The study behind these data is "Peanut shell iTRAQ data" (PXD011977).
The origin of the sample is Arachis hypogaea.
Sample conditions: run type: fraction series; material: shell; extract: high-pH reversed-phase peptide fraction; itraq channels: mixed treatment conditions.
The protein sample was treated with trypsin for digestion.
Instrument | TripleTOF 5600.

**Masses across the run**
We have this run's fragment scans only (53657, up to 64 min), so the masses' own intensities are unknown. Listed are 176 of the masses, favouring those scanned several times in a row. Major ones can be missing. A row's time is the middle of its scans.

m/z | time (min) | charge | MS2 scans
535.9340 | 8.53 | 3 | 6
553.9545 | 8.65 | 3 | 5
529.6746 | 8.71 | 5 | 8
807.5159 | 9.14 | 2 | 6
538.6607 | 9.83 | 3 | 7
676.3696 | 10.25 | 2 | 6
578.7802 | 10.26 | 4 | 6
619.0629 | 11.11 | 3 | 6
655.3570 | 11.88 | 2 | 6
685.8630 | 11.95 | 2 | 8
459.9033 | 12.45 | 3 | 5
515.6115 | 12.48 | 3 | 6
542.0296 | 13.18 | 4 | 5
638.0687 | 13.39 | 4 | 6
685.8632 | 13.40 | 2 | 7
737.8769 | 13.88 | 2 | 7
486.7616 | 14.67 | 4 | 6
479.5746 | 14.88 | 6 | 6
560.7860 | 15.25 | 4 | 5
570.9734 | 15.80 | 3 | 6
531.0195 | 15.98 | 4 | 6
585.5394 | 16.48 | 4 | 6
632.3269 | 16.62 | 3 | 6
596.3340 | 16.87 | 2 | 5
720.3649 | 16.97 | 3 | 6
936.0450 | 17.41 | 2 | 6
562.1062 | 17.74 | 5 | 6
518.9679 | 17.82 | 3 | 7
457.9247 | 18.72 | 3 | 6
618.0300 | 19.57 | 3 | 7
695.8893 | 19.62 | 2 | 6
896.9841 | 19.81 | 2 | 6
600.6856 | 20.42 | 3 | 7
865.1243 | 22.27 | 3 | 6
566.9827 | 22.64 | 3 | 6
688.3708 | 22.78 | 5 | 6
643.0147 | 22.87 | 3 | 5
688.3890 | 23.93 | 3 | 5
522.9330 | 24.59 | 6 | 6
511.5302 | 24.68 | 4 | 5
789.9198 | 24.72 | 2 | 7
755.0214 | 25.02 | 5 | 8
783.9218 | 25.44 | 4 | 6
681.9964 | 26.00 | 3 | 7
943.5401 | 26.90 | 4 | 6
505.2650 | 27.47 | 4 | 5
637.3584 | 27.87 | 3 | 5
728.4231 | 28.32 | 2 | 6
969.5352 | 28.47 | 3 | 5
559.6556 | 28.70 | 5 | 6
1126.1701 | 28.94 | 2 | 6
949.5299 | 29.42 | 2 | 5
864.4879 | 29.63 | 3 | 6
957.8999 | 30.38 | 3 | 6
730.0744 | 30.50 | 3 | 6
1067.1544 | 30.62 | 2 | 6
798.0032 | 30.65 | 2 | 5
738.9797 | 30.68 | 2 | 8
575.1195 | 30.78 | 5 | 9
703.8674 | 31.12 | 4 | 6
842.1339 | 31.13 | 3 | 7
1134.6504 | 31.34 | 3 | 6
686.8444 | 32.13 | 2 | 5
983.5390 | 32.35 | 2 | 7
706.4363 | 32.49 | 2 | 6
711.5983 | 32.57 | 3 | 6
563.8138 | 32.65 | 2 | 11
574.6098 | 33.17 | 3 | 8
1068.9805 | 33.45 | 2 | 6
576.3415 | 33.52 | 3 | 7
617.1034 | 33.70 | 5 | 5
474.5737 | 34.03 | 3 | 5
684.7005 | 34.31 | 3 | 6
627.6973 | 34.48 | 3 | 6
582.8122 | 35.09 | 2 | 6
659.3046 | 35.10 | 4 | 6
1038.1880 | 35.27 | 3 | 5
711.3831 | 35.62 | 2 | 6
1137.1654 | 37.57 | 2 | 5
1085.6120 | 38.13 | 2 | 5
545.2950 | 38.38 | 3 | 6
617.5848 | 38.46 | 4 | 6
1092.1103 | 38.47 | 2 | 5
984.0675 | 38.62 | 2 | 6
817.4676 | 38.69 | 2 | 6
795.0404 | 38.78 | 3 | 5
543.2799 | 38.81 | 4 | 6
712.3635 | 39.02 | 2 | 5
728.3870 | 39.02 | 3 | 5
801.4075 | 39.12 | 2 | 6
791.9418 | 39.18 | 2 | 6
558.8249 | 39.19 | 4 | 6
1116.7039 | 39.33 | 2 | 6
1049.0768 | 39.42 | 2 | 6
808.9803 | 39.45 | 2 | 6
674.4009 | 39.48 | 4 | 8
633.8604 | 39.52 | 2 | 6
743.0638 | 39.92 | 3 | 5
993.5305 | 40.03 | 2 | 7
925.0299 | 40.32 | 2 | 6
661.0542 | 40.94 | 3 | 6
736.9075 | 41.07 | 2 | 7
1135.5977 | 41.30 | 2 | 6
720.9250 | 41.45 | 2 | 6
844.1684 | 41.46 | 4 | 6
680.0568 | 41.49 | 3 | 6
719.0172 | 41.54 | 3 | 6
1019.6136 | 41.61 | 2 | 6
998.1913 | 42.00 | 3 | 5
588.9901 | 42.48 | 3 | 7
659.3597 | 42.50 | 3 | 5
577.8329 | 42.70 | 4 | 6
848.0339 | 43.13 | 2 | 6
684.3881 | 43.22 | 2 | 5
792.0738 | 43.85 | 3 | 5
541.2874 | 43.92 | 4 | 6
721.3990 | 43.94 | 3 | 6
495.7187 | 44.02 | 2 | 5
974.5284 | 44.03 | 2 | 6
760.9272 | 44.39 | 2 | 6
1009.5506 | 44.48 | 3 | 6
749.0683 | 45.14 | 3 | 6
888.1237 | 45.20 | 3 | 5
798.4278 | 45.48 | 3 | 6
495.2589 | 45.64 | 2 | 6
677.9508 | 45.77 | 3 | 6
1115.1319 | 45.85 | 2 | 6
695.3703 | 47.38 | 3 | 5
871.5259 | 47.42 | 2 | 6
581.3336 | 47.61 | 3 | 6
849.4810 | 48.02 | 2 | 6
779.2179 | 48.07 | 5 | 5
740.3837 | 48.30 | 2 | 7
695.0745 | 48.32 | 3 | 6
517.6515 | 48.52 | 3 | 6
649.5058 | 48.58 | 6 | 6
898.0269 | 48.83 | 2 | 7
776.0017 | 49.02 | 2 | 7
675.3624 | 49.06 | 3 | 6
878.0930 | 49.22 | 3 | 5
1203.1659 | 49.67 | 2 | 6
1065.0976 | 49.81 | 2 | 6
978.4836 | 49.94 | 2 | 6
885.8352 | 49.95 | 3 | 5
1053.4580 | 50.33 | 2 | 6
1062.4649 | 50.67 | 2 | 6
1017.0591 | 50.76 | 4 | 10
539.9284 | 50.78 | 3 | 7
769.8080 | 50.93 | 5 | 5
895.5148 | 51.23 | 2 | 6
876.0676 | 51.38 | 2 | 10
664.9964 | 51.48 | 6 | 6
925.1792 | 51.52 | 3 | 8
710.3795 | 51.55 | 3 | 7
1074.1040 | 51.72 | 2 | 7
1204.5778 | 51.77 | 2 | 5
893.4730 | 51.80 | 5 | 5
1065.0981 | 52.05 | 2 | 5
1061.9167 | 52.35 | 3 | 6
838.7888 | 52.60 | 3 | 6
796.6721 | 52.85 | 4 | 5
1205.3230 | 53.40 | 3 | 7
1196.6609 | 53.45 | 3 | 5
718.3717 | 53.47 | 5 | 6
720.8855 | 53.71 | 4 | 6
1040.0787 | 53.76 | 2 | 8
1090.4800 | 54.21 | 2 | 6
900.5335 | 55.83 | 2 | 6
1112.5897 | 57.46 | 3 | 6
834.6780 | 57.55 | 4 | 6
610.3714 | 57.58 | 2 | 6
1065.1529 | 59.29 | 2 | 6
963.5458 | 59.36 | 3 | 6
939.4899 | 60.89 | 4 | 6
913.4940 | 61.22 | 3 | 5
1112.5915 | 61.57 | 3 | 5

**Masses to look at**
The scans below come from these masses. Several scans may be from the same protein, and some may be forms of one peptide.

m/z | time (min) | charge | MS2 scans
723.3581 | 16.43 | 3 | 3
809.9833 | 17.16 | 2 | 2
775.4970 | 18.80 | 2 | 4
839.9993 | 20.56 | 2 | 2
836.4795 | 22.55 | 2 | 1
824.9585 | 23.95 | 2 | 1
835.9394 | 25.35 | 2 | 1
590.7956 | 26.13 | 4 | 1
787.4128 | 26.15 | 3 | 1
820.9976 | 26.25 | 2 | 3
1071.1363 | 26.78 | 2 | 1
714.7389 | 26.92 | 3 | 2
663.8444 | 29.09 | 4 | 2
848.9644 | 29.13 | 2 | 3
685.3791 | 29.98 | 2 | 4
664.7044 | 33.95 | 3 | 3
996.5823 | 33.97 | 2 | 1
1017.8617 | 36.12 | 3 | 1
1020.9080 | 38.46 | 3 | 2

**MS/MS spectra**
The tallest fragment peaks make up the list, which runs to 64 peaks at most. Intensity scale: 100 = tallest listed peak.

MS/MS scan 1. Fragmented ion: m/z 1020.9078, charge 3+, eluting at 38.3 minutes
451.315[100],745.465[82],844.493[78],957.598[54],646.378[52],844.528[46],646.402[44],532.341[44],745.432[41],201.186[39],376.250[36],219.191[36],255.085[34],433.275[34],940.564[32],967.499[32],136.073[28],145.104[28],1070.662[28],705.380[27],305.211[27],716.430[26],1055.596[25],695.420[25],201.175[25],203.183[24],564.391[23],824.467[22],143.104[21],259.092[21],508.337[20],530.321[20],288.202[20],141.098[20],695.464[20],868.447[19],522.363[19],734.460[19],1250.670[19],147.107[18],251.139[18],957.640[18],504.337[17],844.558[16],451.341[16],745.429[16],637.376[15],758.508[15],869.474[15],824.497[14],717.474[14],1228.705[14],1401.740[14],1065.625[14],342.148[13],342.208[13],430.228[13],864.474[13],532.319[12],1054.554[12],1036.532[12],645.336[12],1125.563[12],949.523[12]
Fragment matches:
intact tag 305.211
b1 376.250
b2 433.275
y1 451.315
a3 504.337
b3 532.341
y2 564.391
b4 646.378
b5 745.465
y4 824.497
b6 844.528
b7-NH3 940.564
b7 957.598
y6 1065.625
y7 1228.705
Ranking:
1. [+304.2054]-AGVNVVILDSSQGNSSYQLEMIK[+304.2054] | very strong

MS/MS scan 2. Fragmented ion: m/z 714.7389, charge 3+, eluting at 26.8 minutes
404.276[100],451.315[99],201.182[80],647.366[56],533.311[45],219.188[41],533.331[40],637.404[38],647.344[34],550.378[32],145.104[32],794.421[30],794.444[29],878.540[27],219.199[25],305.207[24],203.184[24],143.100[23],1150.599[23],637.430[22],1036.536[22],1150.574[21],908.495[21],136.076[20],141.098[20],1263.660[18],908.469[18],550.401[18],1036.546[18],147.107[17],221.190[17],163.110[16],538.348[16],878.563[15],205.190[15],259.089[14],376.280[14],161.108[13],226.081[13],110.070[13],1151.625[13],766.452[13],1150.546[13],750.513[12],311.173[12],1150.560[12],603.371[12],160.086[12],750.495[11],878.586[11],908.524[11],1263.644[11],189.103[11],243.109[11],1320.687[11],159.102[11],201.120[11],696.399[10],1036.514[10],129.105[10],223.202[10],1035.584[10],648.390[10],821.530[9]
Fragment matches:
a1 376.280
b1 404.276
y1 451.315
b2 533.331
y2 550.378
y3 637.430
b3 647.366
y4 750.495
b4 794.444
y5 821.530
y6 878.563
b5 908.469
b6 1036.536
b7 1150.574
b8 1263.660
b9 1320.687
Ranking:
1. [+304.2054]-VENFNQNIGALSVK[+304.2054] selected as M+1 | very strong

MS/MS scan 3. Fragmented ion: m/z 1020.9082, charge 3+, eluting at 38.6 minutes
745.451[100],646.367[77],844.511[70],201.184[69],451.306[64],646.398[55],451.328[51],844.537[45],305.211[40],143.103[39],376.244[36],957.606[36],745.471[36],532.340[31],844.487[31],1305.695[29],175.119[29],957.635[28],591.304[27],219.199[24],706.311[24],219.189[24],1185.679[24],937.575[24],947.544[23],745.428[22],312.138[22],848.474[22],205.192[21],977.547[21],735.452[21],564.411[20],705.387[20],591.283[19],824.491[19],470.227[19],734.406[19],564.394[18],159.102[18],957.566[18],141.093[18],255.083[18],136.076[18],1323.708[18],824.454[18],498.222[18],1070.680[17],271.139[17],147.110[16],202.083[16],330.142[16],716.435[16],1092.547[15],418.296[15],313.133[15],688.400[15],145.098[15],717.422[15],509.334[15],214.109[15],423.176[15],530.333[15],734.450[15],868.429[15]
The same precursor as scan 1 and at about the same time. The peaks in common include that scan's b1, b3, b5, b6, b7, y2 and y4.
Fragment matches:
imm. Y 136.076
int. GVN 271.139
intact tag 305.211
b1 376.244
b3 532.340
y2 564.394
b5 745.451
y4 824.491
b6 844.511
y5 937.575
b7 957.606
b8 1070.680
y21-H2O++ 1305.695
Ranking:
1. [+304.2054]-AGVNVVILDSSQGNSSYQLEMIK[+304.2054] | strong

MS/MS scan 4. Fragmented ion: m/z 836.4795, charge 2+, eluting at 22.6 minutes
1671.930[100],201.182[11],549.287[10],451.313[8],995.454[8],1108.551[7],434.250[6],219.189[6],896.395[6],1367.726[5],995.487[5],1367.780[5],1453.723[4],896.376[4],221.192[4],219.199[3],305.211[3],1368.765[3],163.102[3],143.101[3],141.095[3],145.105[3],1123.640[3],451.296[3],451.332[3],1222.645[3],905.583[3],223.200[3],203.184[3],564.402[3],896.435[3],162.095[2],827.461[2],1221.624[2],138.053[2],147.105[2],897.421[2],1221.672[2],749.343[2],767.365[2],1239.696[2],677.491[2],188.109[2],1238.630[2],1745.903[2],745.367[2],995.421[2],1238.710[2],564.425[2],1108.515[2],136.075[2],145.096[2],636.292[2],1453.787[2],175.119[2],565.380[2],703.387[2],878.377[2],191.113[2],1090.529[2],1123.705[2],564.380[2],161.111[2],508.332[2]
Fragment matches:
intact tag 305.211
b1 434.250
y1 451.313
b2 549.287
y2 564.402
y3 677.491
b4-H2O 749.343
b4 767.365
precursor-H2O++ 827.461
b5-H2O 878.377
b5 896.395
y5 905.583
b6 995.454
b7-H2O 1090.529
b7 1108.551
b8 1221.624
y8-NH3 1221.672
y8 1238.710
Ranking:
1. [+304.2054]-EDSMEVILK[+304.2054] | very strong

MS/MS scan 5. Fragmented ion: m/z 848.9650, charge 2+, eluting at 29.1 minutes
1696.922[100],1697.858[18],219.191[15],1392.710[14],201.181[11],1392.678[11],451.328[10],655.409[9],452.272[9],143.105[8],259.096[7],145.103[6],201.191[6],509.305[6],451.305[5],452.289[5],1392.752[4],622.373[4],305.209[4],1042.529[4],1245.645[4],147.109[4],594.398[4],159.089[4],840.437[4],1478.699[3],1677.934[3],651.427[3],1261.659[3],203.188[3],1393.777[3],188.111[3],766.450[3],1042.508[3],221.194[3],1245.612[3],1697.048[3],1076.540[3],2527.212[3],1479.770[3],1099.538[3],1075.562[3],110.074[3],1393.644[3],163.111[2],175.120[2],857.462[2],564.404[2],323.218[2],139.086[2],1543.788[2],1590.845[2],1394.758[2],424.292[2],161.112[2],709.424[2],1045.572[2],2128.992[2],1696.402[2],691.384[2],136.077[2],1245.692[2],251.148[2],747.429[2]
Fragment matches:
a1 424.292
b1 452.289
b2 509.305
a3 594.398
y3 655.409
b4 709.424
precursor-NH3++ 840.437
y5 857.462
b7 1042.508
b8 1099.538
y9 1245.645
precursor 1696.922
Ranking:
1. [+304.2054]-FGISMSDGFK[+304.2054] | strong

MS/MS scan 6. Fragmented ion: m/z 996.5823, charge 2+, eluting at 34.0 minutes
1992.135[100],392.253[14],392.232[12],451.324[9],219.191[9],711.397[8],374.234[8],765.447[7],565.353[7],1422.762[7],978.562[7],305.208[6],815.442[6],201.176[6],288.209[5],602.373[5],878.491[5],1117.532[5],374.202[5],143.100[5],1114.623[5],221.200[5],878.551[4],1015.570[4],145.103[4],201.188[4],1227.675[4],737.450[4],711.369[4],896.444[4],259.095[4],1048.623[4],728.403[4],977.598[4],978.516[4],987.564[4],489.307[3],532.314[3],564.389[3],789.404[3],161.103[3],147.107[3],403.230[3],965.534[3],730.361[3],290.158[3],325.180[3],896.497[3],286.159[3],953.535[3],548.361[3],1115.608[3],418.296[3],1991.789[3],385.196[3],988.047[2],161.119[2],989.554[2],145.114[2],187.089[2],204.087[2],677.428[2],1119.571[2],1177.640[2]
Fragment matches:
y1 451.324
b2 489.307
y3 565.353
b3 602.373
y4-NH3 711.397
a4 737.450
b4 765.447
y5 815.442
b6 977.598
precursor-H2O++ 987.564
precursor-NH3++ 988.047
b7 1048.623
y8 1114.623
y9 1227.675
Ranking:
1. [+304.2054]-SPLYIVAESYGGK[+304.2054] | very strong

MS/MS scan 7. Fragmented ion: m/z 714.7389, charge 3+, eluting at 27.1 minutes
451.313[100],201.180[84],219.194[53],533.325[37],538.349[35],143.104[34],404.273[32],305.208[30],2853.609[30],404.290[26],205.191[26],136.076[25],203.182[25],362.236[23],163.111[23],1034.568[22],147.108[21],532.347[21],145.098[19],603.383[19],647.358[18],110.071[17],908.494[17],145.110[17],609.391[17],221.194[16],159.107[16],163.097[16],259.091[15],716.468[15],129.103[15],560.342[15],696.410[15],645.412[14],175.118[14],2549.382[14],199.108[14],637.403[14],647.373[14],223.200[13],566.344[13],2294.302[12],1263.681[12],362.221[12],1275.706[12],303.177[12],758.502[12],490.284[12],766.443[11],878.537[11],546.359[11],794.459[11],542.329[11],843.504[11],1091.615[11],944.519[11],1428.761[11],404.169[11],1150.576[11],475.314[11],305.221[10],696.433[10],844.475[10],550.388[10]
Fragment matches:
b1 404.273
y1 451.313
b2 533.325
y2 550.388
b3 647.373
b5 908.494
b7 1150.576
b8 1263.681
Ranking:
1. [+304.2054]-VENFNQNIGALSVK[+304.2054] selected as M+1 | strong

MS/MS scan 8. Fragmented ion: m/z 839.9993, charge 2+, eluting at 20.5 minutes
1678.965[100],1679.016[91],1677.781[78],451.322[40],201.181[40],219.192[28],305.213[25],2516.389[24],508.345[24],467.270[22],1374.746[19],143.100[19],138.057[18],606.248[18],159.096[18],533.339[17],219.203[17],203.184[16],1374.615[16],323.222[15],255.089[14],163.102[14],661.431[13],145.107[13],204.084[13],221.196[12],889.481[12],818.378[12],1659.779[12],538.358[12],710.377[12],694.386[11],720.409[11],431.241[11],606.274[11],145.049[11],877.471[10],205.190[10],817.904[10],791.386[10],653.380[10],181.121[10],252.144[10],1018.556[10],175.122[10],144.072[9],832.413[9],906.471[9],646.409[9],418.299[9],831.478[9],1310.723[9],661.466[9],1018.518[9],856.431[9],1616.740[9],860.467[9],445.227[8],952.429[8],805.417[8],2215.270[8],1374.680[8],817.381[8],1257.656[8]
Fragment matches:
intact tag 305.213
b1 418.299
y1 451.322
b3 646.409
y3 661.466
precursor-NH3++ 831.478
b5 889.481
b6 1018.518
Ranking:
1. [+304.2054]-LDLNEEPLK[+304.2054] | strong

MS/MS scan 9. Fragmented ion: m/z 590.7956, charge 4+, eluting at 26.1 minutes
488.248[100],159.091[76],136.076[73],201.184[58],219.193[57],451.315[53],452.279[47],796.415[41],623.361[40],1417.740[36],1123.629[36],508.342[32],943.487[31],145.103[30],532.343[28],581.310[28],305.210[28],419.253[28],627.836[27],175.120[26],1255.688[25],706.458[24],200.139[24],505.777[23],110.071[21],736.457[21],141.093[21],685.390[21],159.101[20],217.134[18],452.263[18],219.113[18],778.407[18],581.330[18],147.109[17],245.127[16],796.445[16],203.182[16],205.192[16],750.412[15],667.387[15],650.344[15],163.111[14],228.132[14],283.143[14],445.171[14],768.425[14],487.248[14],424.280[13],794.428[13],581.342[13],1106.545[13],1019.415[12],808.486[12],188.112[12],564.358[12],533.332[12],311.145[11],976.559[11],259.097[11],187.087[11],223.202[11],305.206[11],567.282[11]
Fragment matches:
imm. Y 136.076
y1 175.120
intact tag 305.210
a1 424.280
b1 452.279
y6++ 505.777
b2 581.330
y8++ 627.836
b3-H2O 650.344
b4-H2O 778.407
b4 796.415
y4 808.486
b5 943.487
b6 1106.545
y7 1123.629
y9 1417.740
Ranking:
1. [+304.2054]-FESQFYMISDSNK[+304.2054]R | very strong

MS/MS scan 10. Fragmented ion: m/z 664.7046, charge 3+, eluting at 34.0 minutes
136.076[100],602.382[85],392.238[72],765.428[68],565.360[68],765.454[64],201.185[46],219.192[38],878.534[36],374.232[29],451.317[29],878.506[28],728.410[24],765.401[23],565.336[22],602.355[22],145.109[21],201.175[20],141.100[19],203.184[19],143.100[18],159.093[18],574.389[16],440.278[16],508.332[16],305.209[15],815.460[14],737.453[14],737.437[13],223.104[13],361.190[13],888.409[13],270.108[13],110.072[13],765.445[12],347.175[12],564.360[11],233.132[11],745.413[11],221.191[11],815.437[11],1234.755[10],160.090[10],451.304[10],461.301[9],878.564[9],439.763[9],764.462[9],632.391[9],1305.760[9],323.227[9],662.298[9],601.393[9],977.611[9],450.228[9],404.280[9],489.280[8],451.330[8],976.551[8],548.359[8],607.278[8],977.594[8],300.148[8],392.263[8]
Same neutral mass as scan 6, in a different charge state and at about the same time. Shared peaks include that scan's b3, b4, b6, y1, y3 and y5.
Fragment matches:
imm. Y 136.076
intact tag 305.209
b1 392.238
y1 451.317
a2 461.301
y2 508.332
y3 565.360
a3 574.389
b3 602.382
y4 728.410
a4 737.453
b4 765.445
y5 815.460
b5 878.534
b6 977.594
Ranking:
1. [+304.2054]-SPLYIVAESYGGK[+304.2054] | very strong

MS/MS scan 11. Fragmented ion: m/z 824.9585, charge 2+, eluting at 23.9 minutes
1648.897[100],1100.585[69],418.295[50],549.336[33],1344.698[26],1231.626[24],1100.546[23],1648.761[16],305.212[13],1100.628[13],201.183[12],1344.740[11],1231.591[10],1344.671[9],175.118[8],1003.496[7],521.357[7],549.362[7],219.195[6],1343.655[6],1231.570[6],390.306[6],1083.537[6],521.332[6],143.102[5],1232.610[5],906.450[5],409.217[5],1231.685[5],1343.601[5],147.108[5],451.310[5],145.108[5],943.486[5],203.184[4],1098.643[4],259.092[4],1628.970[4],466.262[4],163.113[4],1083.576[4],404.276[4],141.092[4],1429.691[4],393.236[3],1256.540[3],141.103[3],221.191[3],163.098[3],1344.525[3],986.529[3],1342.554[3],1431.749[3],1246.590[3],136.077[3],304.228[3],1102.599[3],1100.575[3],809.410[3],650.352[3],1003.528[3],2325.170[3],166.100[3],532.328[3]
Fragment matches:
imm. Y 136.077
y1 175.118
intact tag 305.212
a1 390.306
y3 409.217
b1 418.295
int. PPSAI 466.262
b2 549.336
y7 809.410
y9 1003.528
y10-NH3 1083.537
y10 1100.575
y11 1231.626
precursor 1648.897
Ranking:
1. [+304.2054]-LMPPPSAIEYAR | very strong

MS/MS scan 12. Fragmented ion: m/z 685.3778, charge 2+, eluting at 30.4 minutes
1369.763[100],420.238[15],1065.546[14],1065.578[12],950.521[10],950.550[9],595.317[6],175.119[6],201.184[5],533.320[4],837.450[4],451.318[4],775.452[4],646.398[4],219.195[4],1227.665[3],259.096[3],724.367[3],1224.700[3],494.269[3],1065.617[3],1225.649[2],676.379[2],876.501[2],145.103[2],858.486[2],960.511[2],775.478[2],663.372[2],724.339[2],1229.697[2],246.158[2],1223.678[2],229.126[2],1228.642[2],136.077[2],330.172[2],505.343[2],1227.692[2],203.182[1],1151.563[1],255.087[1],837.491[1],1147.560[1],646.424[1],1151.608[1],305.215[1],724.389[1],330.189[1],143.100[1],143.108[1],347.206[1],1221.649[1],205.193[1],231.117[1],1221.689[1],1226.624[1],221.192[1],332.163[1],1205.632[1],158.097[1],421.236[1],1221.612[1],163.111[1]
Fragment matches:
y1 175.119
y2-NH3 229.126
y2 246.158
intact tag 305.215
y3-NH3 330.172
y3 347.206
b1 420.238
y4 494.269
b2 533.320
y5 595.317
b3 646.398
precursor-H2O++ 676.379
y6 724.367
b4 775.452
y7 837.450
b5-H2O 858.486
b5 876.501
y8 950.521
precursor 1369.763
Ranking:
1. [+304.2054]-DLLETFTAR | very strong

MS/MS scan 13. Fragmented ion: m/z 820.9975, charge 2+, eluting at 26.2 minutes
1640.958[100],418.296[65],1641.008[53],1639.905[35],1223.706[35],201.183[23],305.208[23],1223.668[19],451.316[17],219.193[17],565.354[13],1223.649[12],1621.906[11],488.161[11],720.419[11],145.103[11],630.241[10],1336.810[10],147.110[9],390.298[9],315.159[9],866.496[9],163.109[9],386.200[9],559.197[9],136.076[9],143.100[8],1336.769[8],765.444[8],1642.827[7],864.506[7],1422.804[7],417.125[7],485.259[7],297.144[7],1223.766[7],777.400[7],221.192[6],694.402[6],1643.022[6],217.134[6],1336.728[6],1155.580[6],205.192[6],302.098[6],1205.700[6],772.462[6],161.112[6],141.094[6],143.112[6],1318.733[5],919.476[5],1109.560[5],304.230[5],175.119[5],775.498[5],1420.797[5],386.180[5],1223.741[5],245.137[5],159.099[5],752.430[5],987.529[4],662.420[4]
Fragment matches:
a1 390.298
b1 418.296
y1 451.316
y2 565.354
b3 662.420
y3 694.402
y4 765.444
b4 775.498
y5 866.496
y8-H2O 1205.700
y8 1223.706
Ranking:
1. [+304.2054]-LPFITAENK[+304.2054] | very strong

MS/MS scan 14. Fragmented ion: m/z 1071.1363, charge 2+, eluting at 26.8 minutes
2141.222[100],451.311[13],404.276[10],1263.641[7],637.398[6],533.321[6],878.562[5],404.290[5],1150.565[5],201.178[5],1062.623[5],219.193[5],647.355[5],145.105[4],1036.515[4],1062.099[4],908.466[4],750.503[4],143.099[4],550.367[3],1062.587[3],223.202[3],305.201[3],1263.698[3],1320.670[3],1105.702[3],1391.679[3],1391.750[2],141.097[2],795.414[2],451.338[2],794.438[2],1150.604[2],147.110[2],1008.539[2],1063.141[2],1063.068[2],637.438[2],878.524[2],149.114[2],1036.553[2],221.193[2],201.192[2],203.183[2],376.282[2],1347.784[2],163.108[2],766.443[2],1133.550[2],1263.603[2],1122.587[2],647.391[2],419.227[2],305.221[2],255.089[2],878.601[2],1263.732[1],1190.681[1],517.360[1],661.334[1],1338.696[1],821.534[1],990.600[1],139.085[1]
Fragment matches:
a1 376.282
b1 404.276
y1 451.311
b2 533.321
b3 647.355
y4 750.503
b4 794.438
y5 821.534
y6 878.562
b5 908.466
a6 1008.539
b6 1036.553
precursor-H2O++ 1062.099
precursor-NH3++ 1062.587
y8 1105.702
b7-NH3 1133.550
b7 1150.565
b8 1263.641
b9 1320.670
y10 1347.784
b10 1391.750
Ranking:
1. [+304.2054]-VENFNQNIGALSVK[+304.2054] | very strong

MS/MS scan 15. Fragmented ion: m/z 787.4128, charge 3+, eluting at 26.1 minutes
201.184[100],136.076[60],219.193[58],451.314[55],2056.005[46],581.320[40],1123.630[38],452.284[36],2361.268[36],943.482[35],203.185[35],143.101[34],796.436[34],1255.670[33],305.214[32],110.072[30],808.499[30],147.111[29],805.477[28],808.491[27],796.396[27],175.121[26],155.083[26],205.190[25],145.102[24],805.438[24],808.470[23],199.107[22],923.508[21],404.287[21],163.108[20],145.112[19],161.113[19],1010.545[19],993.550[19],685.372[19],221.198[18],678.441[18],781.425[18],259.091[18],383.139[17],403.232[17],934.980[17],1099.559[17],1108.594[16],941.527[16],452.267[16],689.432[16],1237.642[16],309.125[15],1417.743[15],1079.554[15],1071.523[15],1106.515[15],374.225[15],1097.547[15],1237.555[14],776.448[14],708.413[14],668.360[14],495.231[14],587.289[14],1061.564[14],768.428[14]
Same neutral mass as scan 9, at another charge and at about the same time. Recurring here: scan 9's b1, b2, b5, y1, y4, y7 and y9.
Fragment matches:
imm. Y 136.076
y1 175.121
intact tag 305.214
b1 452.284
b2 581.320
b3 668.360
y4 808.491
y5 923.508
b5 943.482
y6 1010.545
y7 1123.630
y8-NH3 1237.642
y9 1417.743
Ranking:
1. [+304.2054]-FESQFYMISDSNK[+304.2054]R | very strong

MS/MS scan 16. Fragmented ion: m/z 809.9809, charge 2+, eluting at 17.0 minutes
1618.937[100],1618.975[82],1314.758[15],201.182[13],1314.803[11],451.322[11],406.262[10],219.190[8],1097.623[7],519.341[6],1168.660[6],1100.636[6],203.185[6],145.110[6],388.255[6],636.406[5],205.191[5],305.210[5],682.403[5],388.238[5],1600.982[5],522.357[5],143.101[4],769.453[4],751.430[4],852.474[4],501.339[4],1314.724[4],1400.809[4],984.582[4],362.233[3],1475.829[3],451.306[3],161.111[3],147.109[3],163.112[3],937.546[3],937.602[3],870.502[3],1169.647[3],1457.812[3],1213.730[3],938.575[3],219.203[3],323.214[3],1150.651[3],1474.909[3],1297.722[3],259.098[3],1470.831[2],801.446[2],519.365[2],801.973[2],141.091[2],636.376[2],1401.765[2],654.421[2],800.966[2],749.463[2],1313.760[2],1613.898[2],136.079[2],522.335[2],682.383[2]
Fragment matches:
imm. Y 136.079
b1 406.262
y1 451.322
b2-H2O 501.339
b2 519.341
y2 522.357
y3 636.406
a3 654.421
b3 682.403
b4-H2O 751.430
b4 769.453
precursor-H2O++ 800.966
b5-H2O 852.474
b5 870.502
y6 937.546
b7 1097.623
y7 1100.636
b8-H2O 1150.651
b8 1168.660
y8 1213.730
precursor 1618.975
Ranking:
1. [+304.2054]-TLYSTLNAK[+304.2054] | very strong

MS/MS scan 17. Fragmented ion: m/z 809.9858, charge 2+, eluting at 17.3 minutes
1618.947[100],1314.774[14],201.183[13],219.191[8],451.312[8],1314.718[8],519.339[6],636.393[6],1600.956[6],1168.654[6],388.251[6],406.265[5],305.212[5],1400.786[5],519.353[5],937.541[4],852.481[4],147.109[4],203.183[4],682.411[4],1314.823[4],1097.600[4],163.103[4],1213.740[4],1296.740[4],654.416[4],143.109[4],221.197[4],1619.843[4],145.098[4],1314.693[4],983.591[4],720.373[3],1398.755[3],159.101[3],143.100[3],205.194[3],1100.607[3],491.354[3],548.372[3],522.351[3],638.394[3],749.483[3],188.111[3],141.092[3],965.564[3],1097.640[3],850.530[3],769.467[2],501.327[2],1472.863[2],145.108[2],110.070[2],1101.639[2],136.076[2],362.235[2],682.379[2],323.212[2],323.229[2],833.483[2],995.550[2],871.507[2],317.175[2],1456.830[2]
The same precursor as scan 16 and at about the same time. The peaks in common include that scan's b1, b2, b3, b7, b8, y1, y2 and y3.
Fragment matches:
imm. Y 136.076
intact tag 305.212
b1 406.265
y1 451.312
a2 491.354
b2-H2O 501.327
b2 519.339
y2 522.351
y3 636.393
a3 654.416
b3 682.411
y4 749.483
y5 850.530
b5-H2O 852.481
b6-H2O 965.564
b6 983.591
b7 1097.600
y7 1100.607
b8 1168.654
precursor 1618.947
Ranking:
1. [+304.2054]-TLYSTLNAK[+304.2054] | very strong

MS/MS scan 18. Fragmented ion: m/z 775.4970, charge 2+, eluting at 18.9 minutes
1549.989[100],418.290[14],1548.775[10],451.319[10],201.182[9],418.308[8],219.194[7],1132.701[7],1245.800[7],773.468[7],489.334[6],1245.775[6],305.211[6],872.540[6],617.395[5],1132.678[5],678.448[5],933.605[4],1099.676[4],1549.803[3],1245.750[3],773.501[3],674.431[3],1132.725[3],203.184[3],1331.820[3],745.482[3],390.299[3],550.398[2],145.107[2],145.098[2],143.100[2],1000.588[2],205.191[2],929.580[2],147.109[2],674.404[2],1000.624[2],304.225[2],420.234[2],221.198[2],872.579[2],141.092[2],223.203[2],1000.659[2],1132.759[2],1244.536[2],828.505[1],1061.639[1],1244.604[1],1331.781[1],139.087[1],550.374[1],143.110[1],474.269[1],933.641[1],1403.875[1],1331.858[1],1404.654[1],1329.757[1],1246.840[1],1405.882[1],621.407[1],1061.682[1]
Fragment matches:
intact tag 305.211
a1 390.299
b1 418.290
y1 451.319
b2 489.334
b3 617.395
b4 674.404
y4 678.448
b5 773.468
b6 872.540
b7 929.580
y7 933.605
b8 1000.624
y8 1061.682
b9 1099.676
y9 1132.701
precursor 1549.989
Ranking:
1. [+304.2054]-IAQGVVGAVK[+304.2054] | very strong

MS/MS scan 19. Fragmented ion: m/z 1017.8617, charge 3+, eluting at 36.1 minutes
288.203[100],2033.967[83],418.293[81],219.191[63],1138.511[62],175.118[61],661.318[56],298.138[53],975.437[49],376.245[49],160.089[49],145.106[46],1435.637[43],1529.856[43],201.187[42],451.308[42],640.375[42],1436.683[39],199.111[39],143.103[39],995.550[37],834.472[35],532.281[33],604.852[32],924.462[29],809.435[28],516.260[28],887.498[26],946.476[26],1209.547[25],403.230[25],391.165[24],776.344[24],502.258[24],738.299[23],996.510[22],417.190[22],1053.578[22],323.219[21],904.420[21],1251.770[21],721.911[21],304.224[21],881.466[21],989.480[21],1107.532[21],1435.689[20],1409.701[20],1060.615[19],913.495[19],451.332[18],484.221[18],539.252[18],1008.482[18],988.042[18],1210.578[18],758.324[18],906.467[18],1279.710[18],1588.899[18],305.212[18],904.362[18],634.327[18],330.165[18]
Fragment matches:
y1 175.118
y2 288.203
intact tag 305.212
y3 403.230
b1 418.293
y4 532.281
b8++ 604.852
b9++ 640.375
y5 661.318
b10++ 721.911
y6-H2O 758.324
y6 776.344
y8 975.437
y9 1138.511
y10 1209.547
y12 1435.637
b11 1529.856
Ranking:
1. [+304.2054]-LLRPGGYFAYSSPEAYAQDEEDLR | very strong

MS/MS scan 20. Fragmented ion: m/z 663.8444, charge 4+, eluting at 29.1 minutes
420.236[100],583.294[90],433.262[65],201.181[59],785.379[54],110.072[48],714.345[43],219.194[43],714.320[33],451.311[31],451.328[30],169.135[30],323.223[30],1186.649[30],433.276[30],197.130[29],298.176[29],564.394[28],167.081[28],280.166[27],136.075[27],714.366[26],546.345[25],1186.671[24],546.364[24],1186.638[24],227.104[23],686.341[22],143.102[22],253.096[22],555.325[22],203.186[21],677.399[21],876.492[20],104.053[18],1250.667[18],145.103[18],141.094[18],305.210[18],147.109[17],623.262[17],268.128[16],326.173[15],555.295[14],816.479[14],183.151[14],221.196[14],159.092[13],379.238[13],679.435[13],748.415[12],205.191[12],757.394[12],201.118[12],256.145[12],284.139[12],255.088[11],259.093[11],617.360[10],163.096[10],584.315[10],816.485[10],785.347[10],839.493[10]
Fragment matches:
imm. M 104.053
imm. H 110.072
imm. Y 136.075
imm. W 159.092
int. TPV-H2O 280.166
int. TPV 298.176
intact tag 305.210
b1 420.236
y1 451.311
y2 564.394
b2 583.294
y3 679.435
a3 686.341
b3 714.345
b4 785.379
y4 816.485
y7 1186.649
Ranking:
1. [+304.2054]-DYMAPSTPVTVPWSHDLK[+304.2054] | very strong

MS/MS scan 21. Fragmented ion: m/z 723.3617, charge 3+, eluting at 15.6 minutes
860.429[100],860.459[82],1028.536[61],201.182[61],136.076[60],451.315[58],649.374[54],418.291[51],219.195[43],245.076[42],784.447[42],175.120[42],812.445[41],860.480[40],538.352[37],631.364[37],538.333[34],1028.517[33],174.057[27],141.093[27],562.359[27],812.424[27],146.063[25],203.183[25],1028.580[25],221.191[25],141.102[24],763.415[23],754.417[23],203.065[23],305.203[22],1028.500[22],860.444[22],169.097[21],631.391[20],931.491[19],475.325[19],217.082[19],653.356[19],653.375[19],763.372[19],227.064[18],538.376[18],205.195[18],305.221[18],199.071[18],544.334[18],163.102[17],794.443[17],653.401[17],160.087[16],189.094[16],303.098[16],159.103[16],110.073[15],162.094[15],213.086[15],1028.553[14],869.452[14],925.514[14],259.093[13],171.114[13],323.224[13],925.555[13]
Fragment matches:
imm. Y 136.076
b1 418.291
y1 451.315
b2 475.325
y2 538.352
b3-H2O 544.334
b3 562.359
b4-H2O 631.364
b4 649.374
y3 653.375
y4 754.417
a5 784.447
b5-H2O 794.443
b5 812.445
y5 869.452
b6 925.514
Ranking:
1. [+304.2054]-LGSSYLGSDDDTDSK[+304.2054] | very strong

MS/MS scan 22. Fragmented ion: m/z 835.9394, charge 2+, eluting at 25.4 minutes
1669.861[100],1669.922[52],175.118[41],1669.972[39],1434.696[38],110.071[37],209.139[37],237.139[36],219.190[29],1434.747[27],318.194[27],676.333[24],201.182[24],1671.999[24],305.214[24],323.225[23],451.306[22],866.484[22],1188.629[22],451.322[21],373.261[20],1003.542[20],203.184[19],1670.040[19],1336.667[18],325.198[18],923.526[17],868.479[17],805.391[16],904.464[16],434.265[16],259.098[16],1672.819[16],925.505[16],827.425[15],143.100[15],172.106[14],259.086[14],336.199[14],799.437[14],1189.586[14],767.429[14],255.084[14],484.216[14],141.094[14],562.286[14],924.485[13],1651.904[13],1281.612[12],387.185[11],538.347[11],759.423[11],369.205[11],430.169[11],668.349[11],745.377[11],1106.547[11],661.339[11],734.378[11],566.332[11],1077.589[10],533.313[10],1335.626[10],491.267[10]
Fragment matches:
imm. H 110.071
y1 175.118
a2 209.139
b2 237.139
b3-H2O 318.194
b3 336.199
y3 373.261
b6 668.349
y6 676.333
b7 767.429
y7 805.391
precursor-NH3++ 827.425
b8 866.484
y8 904.464
y9 1003.542
b12-NH3 1281.612
y13 1434.747
Ranking:
1. HVVFGQVVEGMDVVR | very strong

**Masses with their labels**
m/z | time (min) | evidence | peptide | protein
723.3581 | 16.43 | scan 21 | [+304.2054]-LGSSYLGSDDDTDSK[+304.2054] | Methyltransferase (A0A445BI49)
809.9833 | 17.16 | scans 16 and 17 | [+304.2054]-TLYSTLNAK[+304.2054] | fumarate hydratase (A0A445ARD2)
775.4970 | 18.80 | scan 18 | [+304.2054]-IAQGVVGAVK[+304.2054] | Inosine-5'-monophosphate dehydrogenase (A0A445EAD2)
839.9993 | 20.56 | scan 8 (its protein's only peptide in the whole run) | [+304.2054]-LDLNEEPLK[+304.2054] | UPF0426 protein (A0A6B9VCJ2) (rests on one peptide)
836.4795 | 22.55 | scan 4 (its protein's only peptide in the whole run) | [+304.2054]-EDSMEVILK[+304.2054] | Dihydrolipoamide acetyltransferase component of pyruvate dehydrogenase complex (A0A445AWR5) (rests on one peptide)
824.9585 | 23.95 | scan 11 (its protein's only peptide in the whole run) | [+304.2054]-LMPPPSAIEYAR | histone acetyltransferase (A0A445DQM7) (rests on one peptide)
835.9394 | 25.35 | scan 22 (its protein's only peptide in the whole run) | HVVFGQVVEGMDVVR | Peptidyl-prolyl cis-trans isomerase (A0A445BCL3) (rests on one peptide)
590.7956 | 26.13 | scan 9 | [+304.2054]-FESQFYMISDSNK[+304.2054]R | Tripeptidyl-peptidase 2 (A0A445BG52)
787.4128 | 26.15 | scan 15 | [+304.2054]-FESQFYMISDSNK[+304.2054]R | Tripeptidyl-peptidase 2 (A0A445BG52)
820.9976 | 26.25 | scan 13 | [+304.2054]-LPFITAENK[+304.2054] | a variant or close relative of fumarate hydratase (A0A445ARD2)
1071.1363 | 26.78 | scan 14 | [+304.2054]-VENFNQNIGALSVK[+304.2054] | SWIM-type domain-containing protein (A0A445DAI2)
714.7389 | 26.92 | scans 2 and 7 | [+304.2054]-VENFNQNIGALSVK[+304.2054] selected as M+1 | SWIM-type domain-containing protein (A0A445DAI2)
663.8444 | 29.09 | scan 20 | [+304.2054]-DYMAPSTPVTVPWSHDLK[+304.2054] | a variant or close relative of Inosine-5'-monophosphate dehydrogenase (A0A445EAD2)
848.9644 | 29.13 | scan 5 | [+304.2054]-FGISMSDGFK[+304.2054] | SWIM-type domain-containing protein (A0A445DAI2)
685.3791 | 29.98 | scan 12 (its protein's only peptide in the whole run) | [+304.2054]-DLLETFTAR | Uncharacterized protein (A0A445A7Q0) (rests on one peptide)
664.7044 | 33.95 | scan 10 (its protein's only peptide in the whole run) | [+304.2054]-SPLYIVAESYGGK[+304.2054] | Carboxypeptidase (A0A445E4U9) (rests on one peptide)
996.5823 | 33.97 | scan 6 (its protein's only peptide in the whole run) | [+304.2054]-SPLYIVAESYGGK[+304.2054] | Carboxypeptidase (A0A445E4U9) (rests on one peptide)
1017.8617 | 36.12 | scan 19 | [+304.2054]-LLRPGGYFAYSSPEAYAQDEEDLR | Methyltransferase (A0A445BI49)
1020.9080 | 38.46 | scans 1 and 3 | [+304.2054]-AGVNVVILDSSQGNSSYQLEMIK[+304.2054] | Inosine-5'-monophosphate dehydrogenase (A0A445EAD2)

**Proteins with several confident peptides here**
- Scans 1, 3, 18 and 20: 3 peptides of Inosine-5'-monophosphate dehydrogenase (Ahy_A02g006598, A0A445EAD2) or of its close relatives.
- Scans 2, 5, 7 and 14: 2 peptides of SWIM-type domain-containing protein (Ahy_A04g017250, A0A445DAI2). These scans cover residues 285-298 and 798-807 of its 2550 residues.
- Scans 13, 16 and 17: 2 peptides of fumarate hydratase (Ahy_B01g053249, A0A445ARD2) or of its close relatives.
- Scans 19 and 21: 2 peptides of Methyltransferase (Ahy_A09g043400, A0A445BI49). These scans cover residues 55-69 and 313-336 of its 624 residues.